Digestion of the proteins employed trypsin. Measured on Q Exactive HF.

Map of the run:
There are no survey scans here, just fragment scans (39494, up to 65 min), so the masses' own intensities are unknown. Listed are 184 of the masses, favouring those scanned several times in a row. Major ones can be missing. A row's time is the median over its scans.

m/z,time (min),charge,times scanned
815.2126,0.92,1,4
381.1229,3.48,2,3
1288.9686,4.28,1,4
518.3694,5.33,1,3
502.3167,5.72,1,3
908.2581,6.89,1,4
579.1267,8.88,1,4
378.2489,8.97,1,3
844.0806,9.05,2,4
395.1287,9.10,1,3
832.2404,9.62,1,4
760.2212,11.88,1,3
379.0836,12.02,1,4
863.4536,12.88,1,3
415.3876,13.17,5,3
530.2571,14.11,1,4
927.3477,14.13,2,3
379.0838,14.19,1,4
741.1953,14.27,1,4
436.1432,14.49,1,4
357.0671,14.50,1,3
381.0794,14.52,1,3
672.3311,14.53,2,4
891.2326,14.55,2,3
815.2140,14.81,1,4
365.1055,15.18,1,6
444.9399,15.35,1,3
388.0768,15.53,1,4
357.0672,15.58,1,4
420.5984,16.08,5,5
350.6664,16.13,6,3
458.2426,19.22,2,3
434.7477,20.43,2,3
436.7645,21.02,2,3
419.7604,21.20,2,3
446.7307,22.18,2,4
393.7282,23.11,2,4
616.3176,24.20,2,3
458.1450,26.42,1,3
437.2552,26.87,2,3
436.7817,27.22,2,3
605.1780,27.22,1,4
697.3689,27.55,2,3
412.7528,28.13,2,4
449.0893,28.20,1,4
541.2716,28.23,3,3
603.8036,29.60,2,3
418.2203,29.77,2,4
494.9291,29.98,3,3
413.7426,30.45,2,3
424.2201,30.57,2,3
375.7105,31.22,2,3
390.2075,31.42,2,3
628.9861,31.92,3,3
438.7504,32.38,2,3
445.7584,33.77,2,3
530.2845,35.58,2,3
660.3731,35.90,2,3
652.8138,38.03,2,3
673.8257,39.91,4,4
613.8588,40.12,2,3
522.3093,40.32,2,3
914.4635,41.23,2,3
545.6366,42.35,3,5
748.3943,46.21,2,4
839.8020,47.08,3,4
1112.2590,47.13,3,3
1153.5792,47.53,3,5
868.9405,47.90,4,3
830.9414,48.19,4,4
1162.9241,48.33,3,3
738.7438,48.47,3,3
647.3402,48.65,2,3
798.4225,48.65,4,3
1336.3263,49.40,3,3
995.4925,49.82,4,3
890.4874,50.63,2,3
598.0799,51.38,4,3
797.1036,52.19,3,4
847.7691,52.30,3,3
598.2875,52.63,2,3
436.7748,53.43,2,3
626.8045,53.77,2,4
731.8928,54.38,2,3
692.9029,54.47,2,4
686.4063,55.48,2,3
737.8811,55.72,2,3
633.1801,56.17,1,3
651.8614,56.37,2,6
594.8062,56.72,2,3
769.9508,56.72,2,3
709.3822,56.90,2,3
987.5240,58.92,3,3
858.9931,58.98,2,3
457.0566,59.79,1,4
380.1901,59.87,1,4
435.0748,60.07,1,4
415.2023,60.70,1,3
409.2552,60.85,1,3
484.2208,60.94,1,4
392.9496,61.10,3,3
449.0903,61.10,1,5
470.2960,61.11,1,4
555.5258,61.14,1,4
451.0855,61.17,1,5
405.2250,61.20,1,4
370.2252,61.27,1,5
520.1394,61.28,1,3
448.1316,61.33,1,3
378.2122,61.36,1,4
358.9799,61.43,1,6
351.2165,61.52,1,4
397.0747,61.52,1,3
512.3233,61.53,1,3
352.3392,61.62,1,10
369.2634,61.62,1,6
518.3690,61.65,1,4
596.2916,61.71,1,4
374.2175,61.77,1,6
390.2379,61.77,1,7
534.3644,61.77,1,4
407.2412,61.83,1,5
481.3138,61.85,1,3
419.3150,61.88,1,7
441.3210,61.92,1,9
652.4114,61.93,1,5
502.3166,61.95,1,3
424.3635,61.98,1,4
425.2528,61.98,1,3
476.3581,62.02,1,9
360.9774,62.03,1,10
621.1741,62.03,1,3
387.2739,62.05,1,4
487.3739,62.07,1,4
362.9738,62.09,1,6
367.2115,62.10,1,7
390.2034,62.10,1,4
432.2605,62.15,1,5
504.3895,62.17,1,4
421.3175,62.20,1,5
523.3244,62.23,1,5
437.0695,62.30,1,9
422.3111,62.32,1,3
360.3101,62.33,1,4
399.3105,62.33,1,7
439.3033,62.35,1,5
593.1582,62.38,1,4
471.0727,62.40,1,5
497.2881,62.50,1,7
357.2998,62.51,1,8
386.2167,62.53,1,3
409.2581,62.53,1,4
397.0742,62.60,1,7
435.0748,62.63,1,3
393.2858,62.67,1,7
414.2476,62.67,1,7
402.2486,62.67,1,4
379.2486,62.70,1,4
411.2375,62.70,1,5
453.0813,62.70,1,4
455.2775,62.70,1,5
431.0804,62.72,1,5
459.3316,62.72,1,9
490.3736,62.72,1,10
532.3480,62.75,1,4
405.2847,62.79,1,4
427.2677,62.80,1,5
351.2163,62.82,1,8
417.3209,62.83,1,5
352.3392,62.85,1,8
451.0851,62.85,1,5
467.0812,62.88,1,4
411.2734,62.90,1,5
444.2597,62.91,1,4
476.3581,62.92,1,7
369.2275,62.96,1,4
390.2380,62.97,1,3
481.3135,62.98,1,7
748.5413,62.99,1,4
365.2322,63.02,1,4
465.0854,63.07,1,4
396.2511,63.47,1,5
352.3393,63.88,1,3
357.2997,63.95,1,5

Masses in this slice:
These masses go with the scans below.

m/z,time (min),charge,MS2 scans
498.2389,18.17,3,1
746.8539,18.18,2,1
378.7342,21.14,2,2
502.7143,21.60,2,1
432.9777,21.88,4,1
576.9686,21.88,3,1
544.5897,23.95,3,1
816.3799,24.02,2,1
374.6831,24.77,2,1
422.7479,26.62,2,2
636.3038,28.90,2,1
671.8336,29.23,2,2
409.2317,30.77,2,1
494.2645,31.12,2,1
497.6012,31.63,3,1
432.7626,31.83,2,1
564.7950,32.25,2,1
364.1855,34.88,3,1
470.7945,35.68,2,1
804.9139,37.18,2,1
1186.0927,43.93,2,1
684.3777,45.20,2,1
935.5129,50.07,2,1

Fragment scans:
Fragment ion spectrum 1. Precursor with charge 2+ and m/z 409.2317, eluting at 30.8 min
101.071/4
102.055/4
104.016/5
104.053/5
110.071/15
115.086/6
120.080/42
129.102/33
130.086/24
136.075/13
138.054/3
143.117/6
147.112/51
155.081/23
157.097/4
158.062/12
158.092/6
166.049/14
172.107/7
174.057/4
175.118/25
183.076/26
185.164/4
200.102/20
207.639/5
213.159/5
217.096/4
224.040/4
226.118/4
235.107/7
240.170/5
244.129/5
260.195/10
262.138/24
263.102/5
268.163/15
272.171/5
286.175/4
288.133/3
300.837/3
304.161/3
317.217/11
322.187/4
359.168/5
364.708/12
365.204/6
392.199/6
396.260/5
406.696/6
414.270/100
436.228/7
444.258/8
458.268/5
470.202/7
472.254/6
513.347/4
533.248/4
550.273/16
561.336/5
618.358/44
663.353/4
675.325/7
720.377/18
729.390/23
Candidate sequences:
1. AQGFPGLK: 99%
Peak identities: {"y(1)": 147.11, "y(2)": 260.20, "y(3)": 317.22, "y(4)": 414.27, "y(4)²⁺": 207.64, "y(5)": 561.34, "y(6)": 618.36, "b(2)": 200.10, "y(1)-H2O": 129.10, "y(1)-NH3": 130.09, "y(4)-H2O": 396.26, "y(7)-NH3": 729.39, "b(2)-NH3": 183.08, "a(2)": 172.11, "internal PG": 155.08, "internal PGL": 268.16, "internal GFPG": 359.17, "Imm-Q": 101.07, "Imm-F": 120.08}
Further peaks fit a co-eluting peptide: VGINGFGR/2 at m/z 410.23, with b(2) 157.10, y(1) 175.12, y(4) 436.23, y(5) 550.27, y(6) 663.35, y(7) 720.38

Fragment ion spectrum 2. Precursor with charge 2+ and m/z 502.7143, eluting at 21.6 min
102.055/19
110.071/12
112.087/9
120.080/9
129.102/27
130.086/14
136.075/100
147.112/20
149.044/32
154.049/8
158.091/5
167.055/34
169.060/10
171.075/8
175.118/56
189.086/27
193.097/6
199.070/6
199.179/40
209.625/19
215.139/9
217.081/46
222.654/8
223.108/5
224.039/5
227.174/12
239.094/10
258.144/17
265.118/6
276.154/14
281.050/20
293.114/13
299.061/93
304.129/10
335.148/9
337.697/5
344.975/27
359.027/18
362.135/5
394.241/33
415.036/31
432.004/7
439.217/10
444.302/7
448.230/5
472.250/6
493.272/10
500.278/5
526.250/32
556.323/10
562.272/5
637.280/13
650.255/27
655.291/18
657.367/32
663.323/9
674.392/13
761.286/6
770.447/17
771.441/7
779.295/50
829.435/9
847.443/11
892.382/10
Candidate sequences:
1. EGYESYEK: 99%
Peak identities: {"y(1)": 147.11, "y(2)": 276.15, "y(3)": 439.22, "y(4)": 526.25, "y(5)": 655.29, "y(1)-H2O": 129.10, "y(1)-NH3": 130.09, "y(2)-H2O": 258.14, "y(5)-H2O": 637.28, "b(2)-H2O": 169.06, "a(1)": 102.06, "Imm-Y": 136.08}

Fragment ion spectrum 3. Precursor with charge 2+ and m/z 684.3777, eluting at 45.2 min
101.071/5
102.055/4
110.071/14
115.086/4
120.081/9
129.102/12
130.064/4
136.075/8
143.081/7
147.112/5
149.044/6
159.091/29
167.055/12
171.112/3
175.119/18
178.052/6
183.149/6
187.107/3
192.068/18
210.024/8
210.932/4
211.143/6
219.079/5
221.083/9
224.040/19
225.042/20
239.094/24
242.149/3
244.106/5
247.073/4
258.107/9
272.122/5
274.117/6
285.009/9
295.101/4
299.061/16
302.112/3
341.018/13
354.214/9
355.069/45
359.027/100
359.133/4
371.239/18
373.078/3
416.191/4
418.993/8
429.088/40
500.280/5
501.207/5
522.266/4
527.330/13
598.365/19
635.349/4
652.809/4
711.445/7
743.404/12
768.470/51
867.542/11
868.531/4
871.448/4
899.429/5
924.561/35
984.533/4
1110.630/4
Candidate sequences:
1. AADWGVGLAGVPVR: 99%
Peak identities: {"y(1)": 175.12, "y(3)": 371.24, "y(5)": 527.33, "y(6)": 598.37, "y(7)": 711.45, "y(8)": 768.47, "y(9)": 867.54, "y(10)": 924.56, "y(11)": 1110.63, "b(2)": 143.08, "b(3)": 258.11, "b(5)": 501.21, "y(3)-NH3": 354.21, "a(2)": 115.09, "internal GLA": 242.15, "internal DWG": 359.13, "Imm-W": 159.09}

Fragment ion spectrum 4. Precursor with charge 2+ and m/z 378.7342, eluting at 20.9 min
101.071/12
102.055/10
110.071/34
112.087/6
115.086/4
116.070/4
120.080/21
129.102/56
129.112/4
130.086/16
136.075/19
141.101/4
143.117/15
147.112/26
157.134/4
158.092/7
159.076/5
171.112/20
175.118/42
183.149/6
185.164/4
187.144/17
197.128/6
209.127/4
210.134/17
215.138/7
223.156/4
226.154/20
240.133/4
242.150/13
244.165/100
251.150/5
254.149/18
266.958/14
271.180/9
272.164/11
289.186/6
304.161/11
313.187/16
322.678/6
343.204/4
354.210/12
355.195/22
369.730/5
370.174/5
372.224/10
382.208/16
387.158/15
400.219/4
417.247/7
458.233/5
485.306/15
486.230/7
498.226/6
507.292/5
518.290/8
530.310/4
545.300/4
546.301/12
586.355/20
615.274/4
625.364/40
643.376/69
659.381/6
Candidate sequences:
1. LGTLQPK: 99%
Peak identities: {"y(1)": 147.11, "y(2)": 244.17, "y(3)": 372.22, "y(4)": 485.31, "y(5)": 586.36, "y(6)": 643.38, "b(2)": 171.11, "y(1)-H2O": 129.10, "y(1)-NH3": 130.09, "y(2)-H2O": 226.15, "y(3)-H2O": 354.21, "y(3)-NH3": 355.20, "y(6)-H2O": 625.36, "y(6)-H2O²⁺": 313.19, "b(3)-H2O": 254.15, "a(2)": 143.12, "prec-H2O²⁺": 369.73, "internal GT": 159.08, "internal TL-CO": 187.14, "internal TL-H2O": 197.13, "internal TL": 215.14, "internal LQ": 242.15, "internal GTLQ": 400.22, "Imm-Q": 101.07}

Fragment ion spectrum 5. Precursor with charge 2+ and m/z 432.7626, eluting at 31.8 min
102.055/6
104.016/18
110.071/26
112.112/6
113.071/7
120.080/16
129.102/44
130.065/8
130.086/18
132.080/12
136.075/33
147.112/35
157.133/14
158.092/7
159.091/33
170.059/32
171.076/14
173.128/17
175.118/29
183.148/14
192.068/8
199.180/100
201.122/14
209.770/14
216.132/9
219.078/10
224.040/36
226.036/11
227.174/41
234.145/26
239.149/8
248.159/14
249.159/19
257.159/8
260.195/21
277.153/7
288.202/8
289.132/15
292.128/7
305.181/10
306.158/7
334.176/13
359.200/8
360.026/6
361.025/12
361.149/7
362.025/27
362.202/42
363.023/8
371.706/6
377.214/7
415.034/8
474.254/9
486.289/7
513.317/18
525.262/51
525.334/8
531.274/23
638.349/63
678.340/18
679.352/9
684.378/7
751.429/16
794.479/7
Candidate sequences:
1. LLLYSQK: 90%
Peak identities: {"y(1)": 147.11, "y(3)": 362.20, "y(4)": 525.26, "y(5)": 638.35, "y(6)": 751.43, "b(2)": 227.17, "y(1)-H2O": 129.10, "y(1)-NH3": 130.09, "y(2)-H2O": 257.16, "a(2)": 199.18, "Imm-Y": 136.08}

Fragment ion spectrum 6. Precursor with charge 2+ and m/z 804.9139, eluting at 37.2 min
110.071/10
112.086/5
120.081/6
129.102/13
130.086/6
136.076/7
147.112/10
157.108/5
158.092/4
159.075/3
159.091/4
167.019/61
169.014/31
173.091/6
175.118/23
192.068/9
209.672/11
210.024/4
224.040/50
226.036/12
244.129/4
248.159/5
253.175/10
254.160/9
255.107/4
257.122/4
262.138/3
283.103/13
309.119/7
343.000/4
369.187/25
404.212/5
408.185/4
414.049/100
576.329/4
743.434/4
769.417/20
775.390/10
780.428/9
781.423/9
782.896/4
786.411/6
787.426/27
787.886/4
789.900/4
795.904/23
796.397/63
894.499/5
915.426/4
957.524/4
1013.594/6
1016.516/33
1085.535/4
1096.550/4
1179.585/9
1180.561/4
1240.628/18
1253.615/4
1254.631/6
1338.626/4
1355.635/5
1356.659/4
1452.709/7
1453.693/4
Candidate sequences:
1. RPDNTMLSLGVSYR: 99%
Peak identities: {"y(1)": 175.12, "y(7)": 781.42, "y(8)": 894.50, "y(11)": 1240.63, "y(13)": 1452.71, "b(2)": 254.16, "b(3)": 369.19, "b(8)": 915.43, "b(10)": 1085.54, "y(1)-H2O": 157.11, "y(1)-NH3": 158.09, "y(3)-NH3": 408.19, "y(12)-NH3": 1338.63, "b(12)-H2O": 1253.62, "prec-H2O²⁺": 795.90, "prec-NH3²⁺": 796.40, "internal GVS": 244.13, "Imm-R-NH3": 112.09, "Imm-Y": 136.08}

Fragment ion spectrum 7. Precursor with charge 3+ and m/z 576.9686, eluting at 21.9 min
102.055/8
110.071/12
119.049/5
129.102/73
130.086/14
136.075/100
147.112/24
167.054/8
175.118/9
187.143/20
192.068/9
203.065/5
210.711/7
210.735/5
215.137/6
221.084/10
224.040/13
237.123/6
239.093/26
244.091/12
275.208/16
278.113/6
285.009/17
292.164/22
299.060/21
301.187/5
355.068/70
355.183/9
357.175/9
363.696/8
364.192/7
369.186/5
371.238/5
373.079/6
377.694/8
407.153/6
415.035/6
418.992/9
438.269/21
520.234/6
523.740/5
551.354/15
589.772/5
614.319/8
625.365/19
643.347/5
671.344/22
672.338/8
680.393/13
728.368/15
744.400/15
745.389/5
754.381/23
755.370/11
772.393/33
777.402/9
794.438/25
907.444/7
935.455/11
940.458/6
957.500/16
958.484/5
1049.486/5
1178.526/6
Candidate sequences:
1. TLRENGTYNEIYKK: 99%
Peak identities: {"y(1)": 147.11, "y(2)": 275.21, "y(3)": 438.27, "y(4)": 551.35, "y(5)": 680.39, "y(6)": 794.44, "y(7)": 957.50, "b(2)": 215.14, "b(3)": 371.24, "b(5)": 614.32, "b(6)": 671.34, "b(7)": 772.39, "b(8)": 935.46, "b(9)": 1049.49, "b(10)": 1178.53, "b(10)²⁺": 589.77, "y(1)-H2O": 129.10, "y(1)-NH3": 130.09, "y(6)-NH3": 777.40, "b(7)-H2O": 754.38, "b(7)-NH3": 755.37, "b(7)-H2O²⁺": 377.69, "a(2)": 187.14, "a(6)": 643.35, "a(7)": 744.40, "internal EN": 244.09, "internal YN": 278.11, "internal YK": 292.16, "internal NEI": 357.18, "internal YNE": 407.15, "internal YNEI": 520.23, "Imm-E": 102.06, "Imm-Y": 136.08}

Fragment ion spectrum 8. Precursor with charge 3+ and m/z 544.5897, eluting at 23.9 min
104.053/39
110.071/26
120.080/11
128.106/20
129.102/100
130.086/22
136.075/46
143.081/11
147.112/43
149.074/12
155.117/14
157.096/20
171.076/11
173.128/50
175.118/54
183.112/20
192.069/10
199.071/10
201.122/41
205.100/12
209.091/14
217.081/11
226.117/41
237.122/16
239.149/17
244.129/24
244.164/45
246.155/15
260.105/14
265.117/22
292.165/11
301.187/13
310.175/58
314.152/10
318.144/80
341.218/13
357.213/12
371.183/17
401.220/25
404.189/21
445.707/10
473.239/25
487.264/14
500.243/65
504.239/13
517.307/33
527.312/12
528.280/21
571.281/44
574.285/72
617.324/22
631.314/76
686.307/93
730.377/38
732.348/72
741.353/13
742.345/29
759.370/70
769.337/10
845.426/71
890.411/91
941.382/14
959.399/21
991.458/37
Candidate sequences:
1. VREDADTDGVTYYK: 99%
Peak identities: {"y(1)": 147.11, "y(2)": 310.18, "y(3)": 473.24, "y(3)²⁺": 237.12, "y(4)": 574.29, "y(6)": 730.38, "b(4)": 500.24, "b(5)": 571.28, "b(6)": 686.31, "b(9)": 959.40, "y(1)-H2O": 129.10, "y(1)-NH3": 130.09, "y(2)-H2O": 292.17, "b(2)-NH3": 239.15, "b(2)-NH3²⁺": 120.08, "b(7)-H2O": 769.34, "b(9)-H2O": 941.38, "Imm-Y": 136.08}

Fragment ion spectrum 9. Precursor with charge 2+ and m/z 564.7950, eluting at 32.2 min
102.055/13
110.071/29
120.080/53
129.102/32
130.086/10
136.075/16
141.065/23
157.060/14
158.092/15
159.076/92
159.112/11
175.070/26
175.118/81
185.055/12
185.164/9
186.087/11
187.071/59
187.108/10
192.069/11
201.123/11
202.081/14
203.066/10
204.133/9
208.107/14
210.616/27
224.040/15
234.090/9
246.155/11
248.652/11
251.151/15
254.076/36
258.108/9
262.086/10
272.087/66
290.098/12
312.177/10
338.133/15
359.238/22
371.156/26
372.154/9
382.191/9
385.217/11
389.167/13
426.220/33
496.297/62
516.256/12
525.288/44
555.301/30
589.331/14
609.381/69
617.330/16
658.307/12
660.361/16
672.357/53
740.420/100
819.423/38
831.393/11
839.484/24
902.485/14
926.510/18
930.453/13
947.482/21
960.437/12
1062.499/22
Candidate sequences:
1. DSSVMLHLAR: 99%
Peak identities: {"y(1)": 175.12, "y(2)": 246.16, "y(3)": 359.24, "y(4)": 496.30, "y(5)": 609.38, "y(6)": 740.42, "y(7)": 839.48, "b(2)": 203.07, "b(3)": 290.10, "b(4)": 389.17, "y(1)-NH3": 158.09, "b(2)-H2O": 185.06, "b(3)-H2O": 272.09, "b(4)-H2O": 371.16, "a(2)": 175.07, "internal MLH": 382.19, "Imm-H": 110.07}

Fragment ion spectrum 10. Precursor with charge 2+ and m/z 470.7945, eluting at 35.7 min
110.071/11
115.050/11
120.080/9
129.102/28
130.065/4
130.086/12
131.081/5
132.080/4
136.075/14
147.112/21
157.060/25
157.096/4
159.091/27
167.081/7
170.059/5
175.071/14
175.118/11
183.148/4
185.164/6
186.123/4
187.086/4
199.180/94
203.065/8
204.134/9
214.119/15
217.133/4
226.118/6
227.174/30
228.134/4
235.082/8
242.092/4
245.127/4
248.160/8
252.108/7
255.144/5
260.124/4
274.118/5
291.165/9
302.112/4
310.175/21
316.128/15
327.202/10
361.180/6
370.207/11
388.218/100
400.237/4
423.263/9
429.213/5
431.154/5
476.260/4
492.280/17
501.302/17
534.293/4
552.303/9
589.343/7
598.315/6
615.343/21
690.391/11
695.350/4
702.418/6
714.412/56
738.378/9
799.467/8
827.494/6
Candidate sequences:
1. LIVNLPSGK: 99%
Peak identities: {"y(1)": 147.11, "y(2)": 204.13, "y(3)": 291.17, "y(4)": 388.22, "y(5)": 501.30, "y(6)": 615.34, "y(7)": 714.41, "y(8)": 827.49, "b(2)": 227.17, "y(1)-H2O": 129.10, "y(1)-NH3": 130.09, "y(2)-H2O": 186.12, "y(4)-H2O": 370.21, "y(6)-NH3": 598.32, "b(4)-NH3": 423.26, "a(2)": 199.18, "internal VN": 214.12, "internal NL": 228.13, "internal IVN": 327.20}

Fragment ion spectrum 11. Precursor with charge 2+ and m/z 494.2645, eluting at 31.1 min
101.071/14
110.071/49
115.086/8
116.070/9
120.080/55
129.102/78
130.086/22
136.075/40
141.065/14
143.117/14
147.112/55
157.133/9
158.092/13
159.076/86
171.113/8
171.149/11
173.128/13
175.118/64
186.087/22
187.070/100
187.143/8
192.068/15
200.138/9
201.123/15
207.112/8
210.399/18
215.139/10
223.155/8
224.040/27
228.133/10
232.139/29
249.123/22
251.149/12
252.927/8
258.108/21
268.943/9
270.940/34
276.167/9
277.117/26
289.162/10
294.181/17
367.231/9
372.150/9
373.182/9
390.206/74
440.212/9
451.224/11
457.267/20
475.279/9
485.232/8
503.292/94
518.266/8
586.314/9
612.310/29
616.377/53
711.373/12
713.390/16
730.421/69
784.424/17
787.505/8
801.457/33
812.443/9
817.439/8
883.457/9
Candidate sequences:
1. DAANLLTNR: 99%
Peak identities: {"y(1)": 175.12, "y(2)": 289.16, "y(3)": 390.21, "y(4)": 503.29, "y(5)": 616.38, "y(6)": 730.42, "y(7)": 801.46, "b(2)": 187.07, "b(3)": 258.11, "b(4)": 372.15, "b(5)": 485.23, "y(1)-NH3": 158.09, "y(3)-NH3": 373.18, "y(6)-NH3": 713.39, "y(7)-NH3": 784.42, "a(2)": 159.08, "internal AN": 186.09, "internal LT-CO": 187.14, "internal NL-CO": 200.14, "internal LT": 215.14, "internal NL": 228.13}

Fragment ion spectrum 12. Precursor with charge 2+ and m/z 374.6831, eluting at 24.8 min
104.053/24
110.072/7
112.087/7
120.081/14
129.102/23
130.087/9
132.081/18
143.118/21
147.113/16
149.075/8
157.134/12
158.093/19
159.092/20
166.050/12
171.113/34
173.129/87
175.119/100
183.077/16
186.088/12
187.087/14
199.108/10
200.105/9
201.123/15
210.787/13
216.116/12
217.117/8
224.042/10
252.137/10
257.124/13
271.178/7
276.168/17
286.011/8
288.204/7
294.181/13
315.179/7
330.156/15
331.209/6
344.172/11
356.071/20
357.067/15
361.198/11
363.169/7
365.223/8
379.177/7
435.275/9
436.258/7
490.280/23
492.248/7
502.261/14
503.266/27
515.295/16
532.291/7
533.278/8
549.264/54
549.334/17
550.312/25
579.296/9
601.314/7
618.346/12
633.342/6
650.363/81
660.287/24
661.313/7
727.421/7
Candidate sequences: unidentified

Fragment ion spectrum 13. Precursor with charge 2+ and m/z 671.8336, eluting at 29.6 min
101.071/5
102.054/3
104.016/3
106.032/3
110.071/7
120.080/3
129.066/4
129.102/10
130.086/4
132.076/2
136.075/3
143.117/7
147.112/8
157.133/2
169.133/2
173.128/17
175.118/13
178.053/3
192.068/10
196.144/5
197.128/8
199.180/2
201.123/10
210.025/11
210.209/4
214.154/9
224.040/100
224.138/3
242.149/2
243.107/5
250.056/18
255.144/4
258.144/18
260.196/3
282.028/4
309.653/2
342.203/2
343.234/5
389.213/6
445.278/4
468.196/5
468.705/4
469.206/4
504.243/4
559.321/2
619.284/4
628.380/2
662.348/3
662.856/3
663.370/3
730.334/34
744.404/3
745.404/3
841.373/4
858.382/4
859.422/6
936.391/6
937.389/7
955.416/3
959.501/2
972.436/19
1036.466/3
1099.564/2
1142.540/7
Candidate sequences:
1. SLGINQPEDVDR: 99%
Peak identities: {"y(1)": 175.12, "y(3)": 389.21, "y(4)": 504.24, "y(6)": 730.33, "y(8)": 972.44, "y(10)": 1142.54, "b(2)": 201.12, "b(3)": 258.14, "y(7)-NH3": 841.37, "y(8)-NH3": 955.42, "a(2)": 173.13, "internal NQPE": 469.21, "Imm-Q": 101.07, "Imm-E": 102.05}

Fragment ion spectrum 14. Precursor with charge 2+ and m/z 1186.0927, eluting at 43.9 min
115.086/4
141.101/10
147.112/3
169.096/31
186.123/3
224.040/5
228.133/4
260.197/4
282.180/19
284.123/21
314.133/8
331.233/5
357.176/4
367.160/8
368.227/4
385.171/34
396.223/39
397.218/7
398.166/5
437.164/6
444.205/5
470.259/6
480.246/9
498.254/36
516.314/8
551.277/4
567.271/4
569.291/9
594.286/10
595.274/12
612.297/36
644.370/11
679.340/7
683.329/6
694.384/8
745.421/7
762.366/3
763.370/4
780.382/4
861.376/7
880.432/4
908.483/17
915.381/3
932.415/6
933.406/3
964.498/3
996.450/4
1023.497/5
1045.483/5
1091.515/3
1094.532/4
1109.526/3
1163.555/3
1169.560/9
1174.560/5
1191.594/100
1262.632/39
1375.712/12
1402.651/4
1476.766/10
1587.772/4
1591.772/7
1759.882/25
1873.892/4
Candidate sequences:
1. TDPALNPADTLAPADYTGANAALK: 99%
Peak identities: {"y(1)": 147.11, "y(2)": 260.20, "y(3)": 331.23, "y(5)": 516.31, "y(7)": 644.37, "y(8)": 745.42, "y(9)": 908.48, "y(10)": 1023.50, "y(11)": 1094.53, "y(12)": 1191.59, "y(13)": 1262.63, "y(14)": 1375.71, "y(15)": 1476.77, "y(16)": 1591.77, "y(18)": 1759.88, "y(18)²⁺": 880.43, "y(19)": 1873.89, "b(3)": 314.13, "b(4)": 385.17, "b(5)": 498.25, "b(6)": 612.30, "b(8)": 780.38, "b(10)": 996.45, "b(11)": 1109.53, "y(12)-NH3": 1174.56, "b(4)-H2O": 367.16, "b(5)-H2O": 480.25, "b(6)-H2O": 594.29, "b(6)-NH3": 595.27, "b(8)-H2O": 762.37, "b(8)-NH3": 763.37, "b(12)-NH3": 1163.56, "a(4)": 357.18, "a(5)": 470.26, "internal PA-CO": 141.10, "internal PA": 169.10, "internal LN": 228.13, "internal PAL": 282.18, "internal DPA": 284.12, "internal PALN": 396.22, "internal NPAD": 398.17, "internal DYTG": 437.16, "internal PADTLA": 569.29}

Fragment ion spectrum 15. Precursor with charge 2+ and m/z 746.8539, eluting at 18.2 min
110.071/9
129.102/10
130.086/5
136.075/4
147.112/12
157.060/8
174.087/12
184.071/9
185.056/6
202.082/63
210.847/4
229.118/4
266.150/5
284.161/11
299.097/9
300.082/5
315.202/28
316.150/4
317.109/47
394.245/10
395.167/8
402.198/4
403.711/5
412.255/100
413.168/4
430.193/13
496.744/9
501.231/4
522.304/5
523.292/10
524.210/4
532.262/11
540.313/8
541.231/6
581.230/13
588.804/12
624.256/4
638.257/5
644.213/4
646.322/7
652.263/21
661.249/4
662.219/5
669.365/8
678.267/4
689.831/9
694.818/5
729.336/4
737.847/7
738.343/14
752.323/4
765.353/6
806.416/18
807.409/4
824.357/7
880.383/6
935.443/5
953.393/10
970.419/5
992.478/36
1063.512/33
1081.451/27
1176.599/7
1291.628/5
Candidate sequences:
1. NSDLAGEHEQPPAK: 99%
Peak identities: {"y(1)": 147.11, "y(3)": 315.20, "y(4)": 412.26, "y(5)": 540.31, "y(7)": 806.42, "y(7)²⁺": 403.71, "y(9)": 992.48, "y(9)²⁺": 496.74, "y(10)": 1063.51, "y(10)²⁺": 532.26, "y(11)": 1176.60, "y(11)²⁺": 588.80, "y(12)": 1291.63, "y(12)²⁺": 646.32, "y(13)²⁺": 689.83, "b(2)": 202.08, "b(3)": 317.11, "b(4)": 430.19, "b(5)": 501.23, "b(8)": 824.36, "b(9)": 953.39, "b(10)": 1081.45, "b(10)²⁺": 541.23, "y(1)-H2O": 129.10, "y(1)-NH3": 130.09, "y(4)-H2O": 394.25, "y(5)-NH3": 523.29, "b(2)-H2O": 184.07, "b(2)-NH3": 185.06, "b(3)-H2O": 299.10, "b(3)-NH3": 300.08, "b(4)-NH3": 413.17, "a(2)": 174.09, "a(4)": 402.20, "prec-H2O²⁺": 737.85, "prec-NH3²⁺": 738.34, "internal DL": 229.12, "internal PPA": 266.15, "internal SDL": 316.15, "internal HEQ": 395.17, "internal EHEQ": 524.21, "Imm-H": 110.07}

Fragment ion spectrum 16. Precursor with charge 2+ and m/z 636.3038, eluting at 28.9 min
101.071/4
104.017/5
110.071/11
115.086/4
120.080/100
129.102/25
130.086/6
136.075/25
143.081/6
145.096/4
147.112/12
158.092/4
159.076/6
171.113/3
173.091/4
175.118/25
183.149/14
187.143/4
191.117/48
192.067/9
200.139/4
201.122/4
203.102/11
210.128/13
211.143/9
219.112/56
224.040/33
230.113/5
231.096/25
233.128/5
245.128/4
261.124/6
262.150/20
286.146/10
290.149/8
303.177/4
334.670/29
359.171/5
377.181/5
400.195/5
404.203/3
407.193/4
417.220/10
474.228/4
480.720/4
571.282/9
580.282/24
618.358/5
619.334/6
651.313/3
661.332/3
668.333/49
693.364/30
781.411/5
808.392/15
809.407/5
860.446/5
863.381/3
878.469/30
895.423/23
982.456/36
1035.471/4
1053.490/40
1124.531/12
Candidate sequences:
1. FAASSDLYNQR: 99%
Peak identities: {"y(1)": 175.12, "y(2)": 303.18, "y(3)": 417.22, "y(4)": 580.28, "y(5)": 693.36, "y(6)": 808.39, "y(7)": 895.42, "y(8)": 982.46, "y(9)": 1053.49, "y(10)": 1124.53, "b(2)": 219.11, "b(3)": 290.15, "b(4)": 377.18, "y(1)-NH3": 158.09, "y(3)-NH3": 400.20, "b(4)-H2O": 359.17, "a(2)": 191.12, "internal AA-CO": 115.09, "internal AA": 143.08, "internal AS": 159.08, "internal AAS": 230.11, "Imm-Q": 101.07, "Imm-F": 120.08, "Imm-Y": 136.08}

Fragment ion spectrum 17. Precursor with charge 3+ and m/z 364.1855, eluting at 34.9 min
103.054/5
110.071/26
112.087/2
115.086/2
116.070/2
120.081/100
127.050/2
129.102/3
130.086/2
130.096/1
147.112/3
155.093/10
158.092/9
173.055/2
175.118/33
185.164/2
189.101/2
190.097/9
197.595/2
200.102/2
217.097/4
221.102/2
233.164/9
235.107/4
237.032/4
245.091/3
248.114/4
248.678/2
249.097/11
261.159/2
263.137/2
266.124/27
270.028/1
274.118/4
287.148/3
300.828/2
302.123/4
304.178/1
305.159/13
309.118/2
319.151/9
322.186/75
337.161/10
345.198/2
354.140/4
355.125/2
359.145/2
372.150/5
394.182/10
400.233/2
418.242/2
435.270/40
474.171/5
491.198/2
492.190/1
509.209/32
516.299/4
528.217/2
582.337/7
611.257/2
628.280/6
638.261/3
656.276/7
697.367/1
Candidate sequences: no confident match

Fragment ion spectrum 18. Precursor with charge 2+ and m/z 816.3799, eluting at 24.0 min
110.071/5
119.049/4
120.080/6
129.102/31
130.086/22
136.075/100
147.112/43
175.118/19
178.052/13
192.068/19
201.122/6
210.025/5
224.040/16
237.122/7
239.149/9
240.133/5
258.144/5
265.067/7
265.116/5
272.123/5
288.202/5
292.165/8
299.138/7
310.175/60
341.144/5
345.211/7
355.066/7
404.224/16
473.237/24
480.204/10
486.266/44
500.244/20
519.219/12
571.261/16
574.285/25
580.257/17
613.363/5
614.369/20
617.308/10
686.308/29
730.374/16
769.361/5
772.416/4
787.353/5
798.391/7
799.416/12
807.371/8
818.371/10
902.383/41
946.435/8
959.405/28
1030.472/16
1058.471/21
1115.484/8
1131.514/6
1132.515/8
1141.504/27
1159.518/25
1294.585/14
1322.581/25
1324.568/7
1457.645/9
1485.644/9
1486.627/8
Same neutral mass as scan 8, in a different charge state and at about the same time. Shared peaks include that scan's b(4), b(6), b(9), y(1), y(2), y(3), y(4) and y(6).
Candidate sequences:
1. VREDADTDGVTYYK: 99%
Peak identities: {"y(1)": 147.11, "y(2)": 310.18, "y(3)": 473.24, "y(4)": 574.29, "y(6)": 730.37, "y(10)": 1132.52, "b(4)": 500.24, "b(6)": 686.31, "b(7)": 787.35, "b(8)": 902.38, "b(9)": 959.41, "b(9)²⁺": 480.20, "b(10)": 1058.47, "b(11)": 1159.52, "b(11)²⁺": 580.26, "b(12)": 1322.58, "b(13)": 1485.64, "y(1)-H2O": 129.10, "y(1)-NH3": 130.09, "y(2)-H2O": 292.17, "y(10)-NH3": 1115.48, "b(2)-NH3": 239.15, "b(11)-H2O": 1141.50, "b(11)-H2O²⁺": 571.26, "a(10)": 1030.47, "a(12)": 1294.59, "a(13)": 1457.65, "prec-H2O²⁺": 807.37, "internal VT": 201.12, "internal TY-CO": 237.12, "internal GVT-H2O": 240.13, "internal GVT": 258.14, "internal TY": 265.12, "internal DGV": 272.12, "Imm-Y": 136.08}

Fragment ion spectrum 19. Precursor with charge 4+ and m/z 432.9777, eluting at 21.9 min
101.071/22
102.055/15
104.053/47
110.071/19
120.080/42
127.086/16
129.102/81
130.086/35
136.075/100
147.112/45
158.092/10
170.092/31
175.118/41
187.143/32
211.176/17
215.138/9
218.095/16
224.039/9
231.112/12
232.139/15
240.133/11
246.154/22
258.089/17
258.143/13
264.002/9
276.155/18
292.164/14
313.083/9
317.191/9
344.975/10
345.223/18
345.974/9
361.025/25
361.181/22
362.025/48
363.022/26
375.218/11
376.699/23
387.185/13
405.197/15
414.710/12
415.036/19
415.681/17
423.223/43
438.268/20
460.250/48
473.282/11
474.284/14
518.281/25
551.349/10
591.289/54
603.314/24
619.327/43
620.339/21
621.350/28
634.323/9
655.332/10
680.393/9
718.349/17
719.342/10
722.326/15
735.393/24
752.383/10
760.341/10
The same neutral mass as scan 7, at another charge and at about the same time. Recurring here: scan 7's b(2), y(1), y(3), y(4) and y(5).
Candidate sequences:
1. TLRENGTYNEIYKK: 90%
Peak identities: {"y(1)": 147.11, "y(3)": 438.27, "y(4)": 551.35, "y(5)": 680.39, "b(2)": 215.14, "y(1)-H2O": 129.10, "y(1)-NH3": 130.09, "a(2)": 187.14, "Imm-E": 102.06, "Imm-Y": 136.08}

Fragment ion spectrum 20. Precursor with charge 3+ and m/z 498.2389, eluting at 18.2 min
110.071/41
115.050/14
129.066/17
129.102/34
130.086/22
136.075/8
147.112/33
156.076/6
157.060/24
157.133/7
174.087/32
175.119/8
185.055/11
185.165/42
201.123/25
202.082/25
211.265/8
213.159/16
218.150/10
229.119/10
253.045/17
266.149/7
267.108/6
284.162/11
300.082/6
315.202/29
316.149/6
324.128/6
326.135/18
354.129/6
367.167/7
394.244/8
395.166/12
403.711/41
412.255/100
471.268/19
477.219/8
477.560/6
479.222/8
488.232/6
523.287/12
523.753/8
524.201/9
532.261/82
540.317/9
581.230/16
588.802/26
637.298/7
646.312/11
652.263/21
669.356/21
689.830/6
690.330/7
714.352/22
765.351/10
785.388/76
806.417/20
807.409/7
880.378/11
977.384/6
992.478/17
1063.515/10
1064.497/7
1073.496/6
The same neutral mass as scan 15, in a different charge state and at about the same time. The peaks in common include that scan's y(7), y(7)²⁺, y(9), y(10), y(10)²⁺, y(11)²⁺, y(12)²⁺ and y(13)²⁺.
Candidate sequences:
1. NSDLAGEHEQPPAK: 99%
Peak identities: {"y(1)": 147.11, "y(2)": 218.15, "y(3)": 315.20, "y(4)": 412.26, "y(5)": 540.32, "y(6)": 669.36, "y(7)": 806.42, "y(7)²⁺": 403.71, "y(9)": 992.48, "y(10)": 1063.52, "y(10)²⁺": 532.26, "y(11)²⁺": 588.80, "y(12)²⁺": 646.31, "y(13)²⁺": 689.83, "b(2)": 202.08, "y(1)-H2O": 129.10, "y(1)-NH3": 130.09, "y(2)-NH3": 201.12, "y(4)-H2O": 394.24, "y(5)-NH3": 523.29, "y(9)-NH3²⁺": 488.23, "y(10)-NH3²⁺": 523.75, "b(2)-NH3": 185.06, "b(3)-NH3": 300.08, "a(2)": 174.09, "internal AG": 129.07, "internal DL": 229.12, "internal PPA": 266.15, "internal EH": 267.11, "internal SDL": 316.15, "internal GEH": 324.13, "internal HEQ": 395.17, "Imm-H": 110.07, "y(13)²⁺ iso1": 690.33}

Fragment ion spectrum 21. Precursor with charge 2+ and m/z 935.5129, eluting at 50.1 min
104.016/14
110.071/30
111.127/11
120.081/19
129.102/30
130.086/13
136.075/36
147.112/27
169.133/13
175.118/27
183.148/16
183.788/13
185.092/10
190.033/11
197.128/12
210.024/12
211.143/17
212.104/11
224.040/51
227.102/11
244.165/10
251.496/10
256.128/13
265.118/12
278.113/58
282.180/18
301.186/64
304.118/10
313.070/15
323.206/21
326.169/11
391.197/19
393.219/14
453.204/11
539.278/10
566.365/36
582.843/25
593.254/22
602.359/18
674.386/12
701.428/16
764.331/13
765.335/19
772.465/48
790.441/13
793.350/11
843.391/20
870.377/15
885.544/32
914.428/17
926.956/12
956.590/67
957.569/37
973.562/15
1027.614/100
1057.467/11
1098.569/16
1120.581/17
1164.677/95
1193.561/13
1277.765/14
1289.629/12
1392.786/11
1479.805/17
Candidate sequences:
1. YNLSDIHAAIAVVQLSR: 99%
Peak identities: {"y(1)": 175.12, "y(5)": 602.36, "y(6)": 701.43, "y(7)": 772.47, "y(8)": 885.54, "y(9)": 956.59, "y(10)": 1027.61, "y(11)": 1164.68, "y(11)²⁺": 582.84, "y(12)": 1277.77, "y(13)": 1392.79, "y(14)": 1479.81, "b(2)": 278.11, "b(3)": 391.20, "b(5)": 593.25, "b(7)": 843.39, "b(8)": 914.43, "b(10)": 1098.57, "internal SDIH": 453.20, "Imm-H": 110.07, "Imm-Y": 136.08}

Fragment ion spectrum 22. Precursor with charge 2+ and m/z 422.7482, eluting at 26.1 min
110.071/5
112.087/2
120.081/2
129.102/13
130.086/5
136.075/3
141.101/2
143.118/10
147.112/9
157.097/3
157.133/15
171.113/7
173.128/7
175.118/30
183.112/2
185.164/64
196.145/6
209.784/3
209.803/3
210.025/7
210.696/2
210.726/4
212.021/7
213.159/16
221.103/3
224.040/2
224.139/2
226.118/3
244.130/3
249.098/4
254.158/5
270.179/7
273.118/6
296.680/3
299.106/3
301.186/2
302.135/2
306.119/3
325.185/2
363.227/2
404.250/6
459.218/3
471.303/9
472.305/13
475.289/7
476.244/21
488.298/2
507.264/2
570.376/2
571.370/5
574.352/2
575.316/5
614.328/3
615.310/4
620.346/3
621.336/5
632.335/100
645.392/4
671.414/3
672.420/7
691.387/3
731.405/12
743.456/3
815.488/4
Candidate sequences:
1. LVGVSVDR: 99%
Peak identities: {"y(1)": 175.12, "y(4)": 476.24, "y(5)": 575.32, "y(6)": 632.34, "y(7)": 731.41, "b(2)": 213.16, "b(3)": 270.18, "y(2)-NH3": 273.12, "y(4)-NH3": 459.22, "y(6)-H2O": 614.33, "y(6)-NH3": 615.31, "a(2)": 185.16, "internal VG-CO": 129.10, "internal VG": 157.10, "internal GVS-H2O": 226.12, "internal GVS": 244.13, "internal SVD": 302.14, "Imm-R-NH3": 112.09}
Further peaks fit a co-eluting peptide: AIQHGLAVASGIK/3 at m/z 422.25, with y(1) 147.11, y(4) 404.25, y(5) 475.29, b(5) 507.26, y(6) 574.35, b(6) 620.35, y(7) 645.39, b(7) 691.39

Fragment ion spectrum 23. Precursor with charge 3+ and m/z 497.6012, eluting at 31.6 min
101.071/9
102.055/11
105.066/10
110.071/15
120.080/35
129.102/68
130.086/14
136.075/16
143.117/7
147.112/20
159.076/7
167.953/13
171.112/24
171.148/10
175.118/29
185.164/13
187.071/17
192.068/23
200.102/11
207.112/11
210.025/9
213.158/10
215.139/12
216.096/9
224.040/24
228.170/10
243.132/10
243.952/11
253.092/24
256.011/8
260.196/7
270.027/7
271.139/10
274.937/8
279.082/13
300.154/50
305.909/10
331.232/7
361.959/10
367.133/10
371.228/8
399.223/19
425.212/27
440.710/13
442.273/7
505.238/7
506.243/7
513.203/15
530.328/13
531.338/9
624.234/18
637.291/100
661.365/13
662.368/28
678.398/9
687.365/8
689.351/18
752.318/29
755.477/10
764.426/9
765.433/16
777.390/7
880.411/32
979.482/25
Candidate sequences:
1. IGELVVKDPDSYR: 99%
Peak identities: {"y(1)": 175.12, "y(3)": 425.21, "y(5)": 637.29, "y(6)": 752.32, "y(7)": 880.41, "y(7)²⁺": 440.71, "y(8)": 979.48, "y(12)²⁺": 689.35, "b(2)": 171.11, "b(3)": 300.15, "a(2)": 143.12, "internal GELV": 399.22, "Imm-E": 102.06, "Imm-Y": 136.08}

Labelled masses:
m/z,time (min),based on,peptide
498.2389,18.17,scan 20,NSDLAGEHEQPPAK
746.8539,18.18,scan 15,NSDLAGEHEQPPAK
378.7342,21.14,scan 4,LGTLQPK
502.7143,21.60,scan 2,EGYESYEK
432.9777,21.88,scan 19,TLRENGTYNEIYKK
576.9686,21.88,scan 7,TLRENGTYNEIYKK
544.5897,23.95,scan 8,VREDADTDGVTYYK
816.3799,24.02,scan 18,VREDADTDGVTYYK
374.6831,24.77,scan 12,unassigned
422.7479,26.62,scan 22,LVGVSVDR
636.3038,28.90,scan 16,FAASSDLYNQR
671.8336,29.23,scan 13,SLGINQPEDVDR
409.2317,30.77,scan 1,AQGFPGLK
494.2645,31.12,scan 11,DAANLLTNR
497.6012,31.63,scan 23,IGELVVKDPDSYR
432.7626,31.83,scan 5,LLLYSQK
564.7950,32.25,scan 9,DSSVMLHLAR
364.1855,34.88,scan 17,unassigned
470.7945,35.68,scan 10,LIVNLPSGK
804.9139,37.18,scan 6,RPDNTMLSLGVSYR
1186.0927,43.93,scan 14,TDPALNPADTLAPADYTGANAALK
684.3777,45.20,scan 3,AADWGVGLAGVPVR
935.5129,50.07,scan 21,YNLSDIHAAIAVVQLSR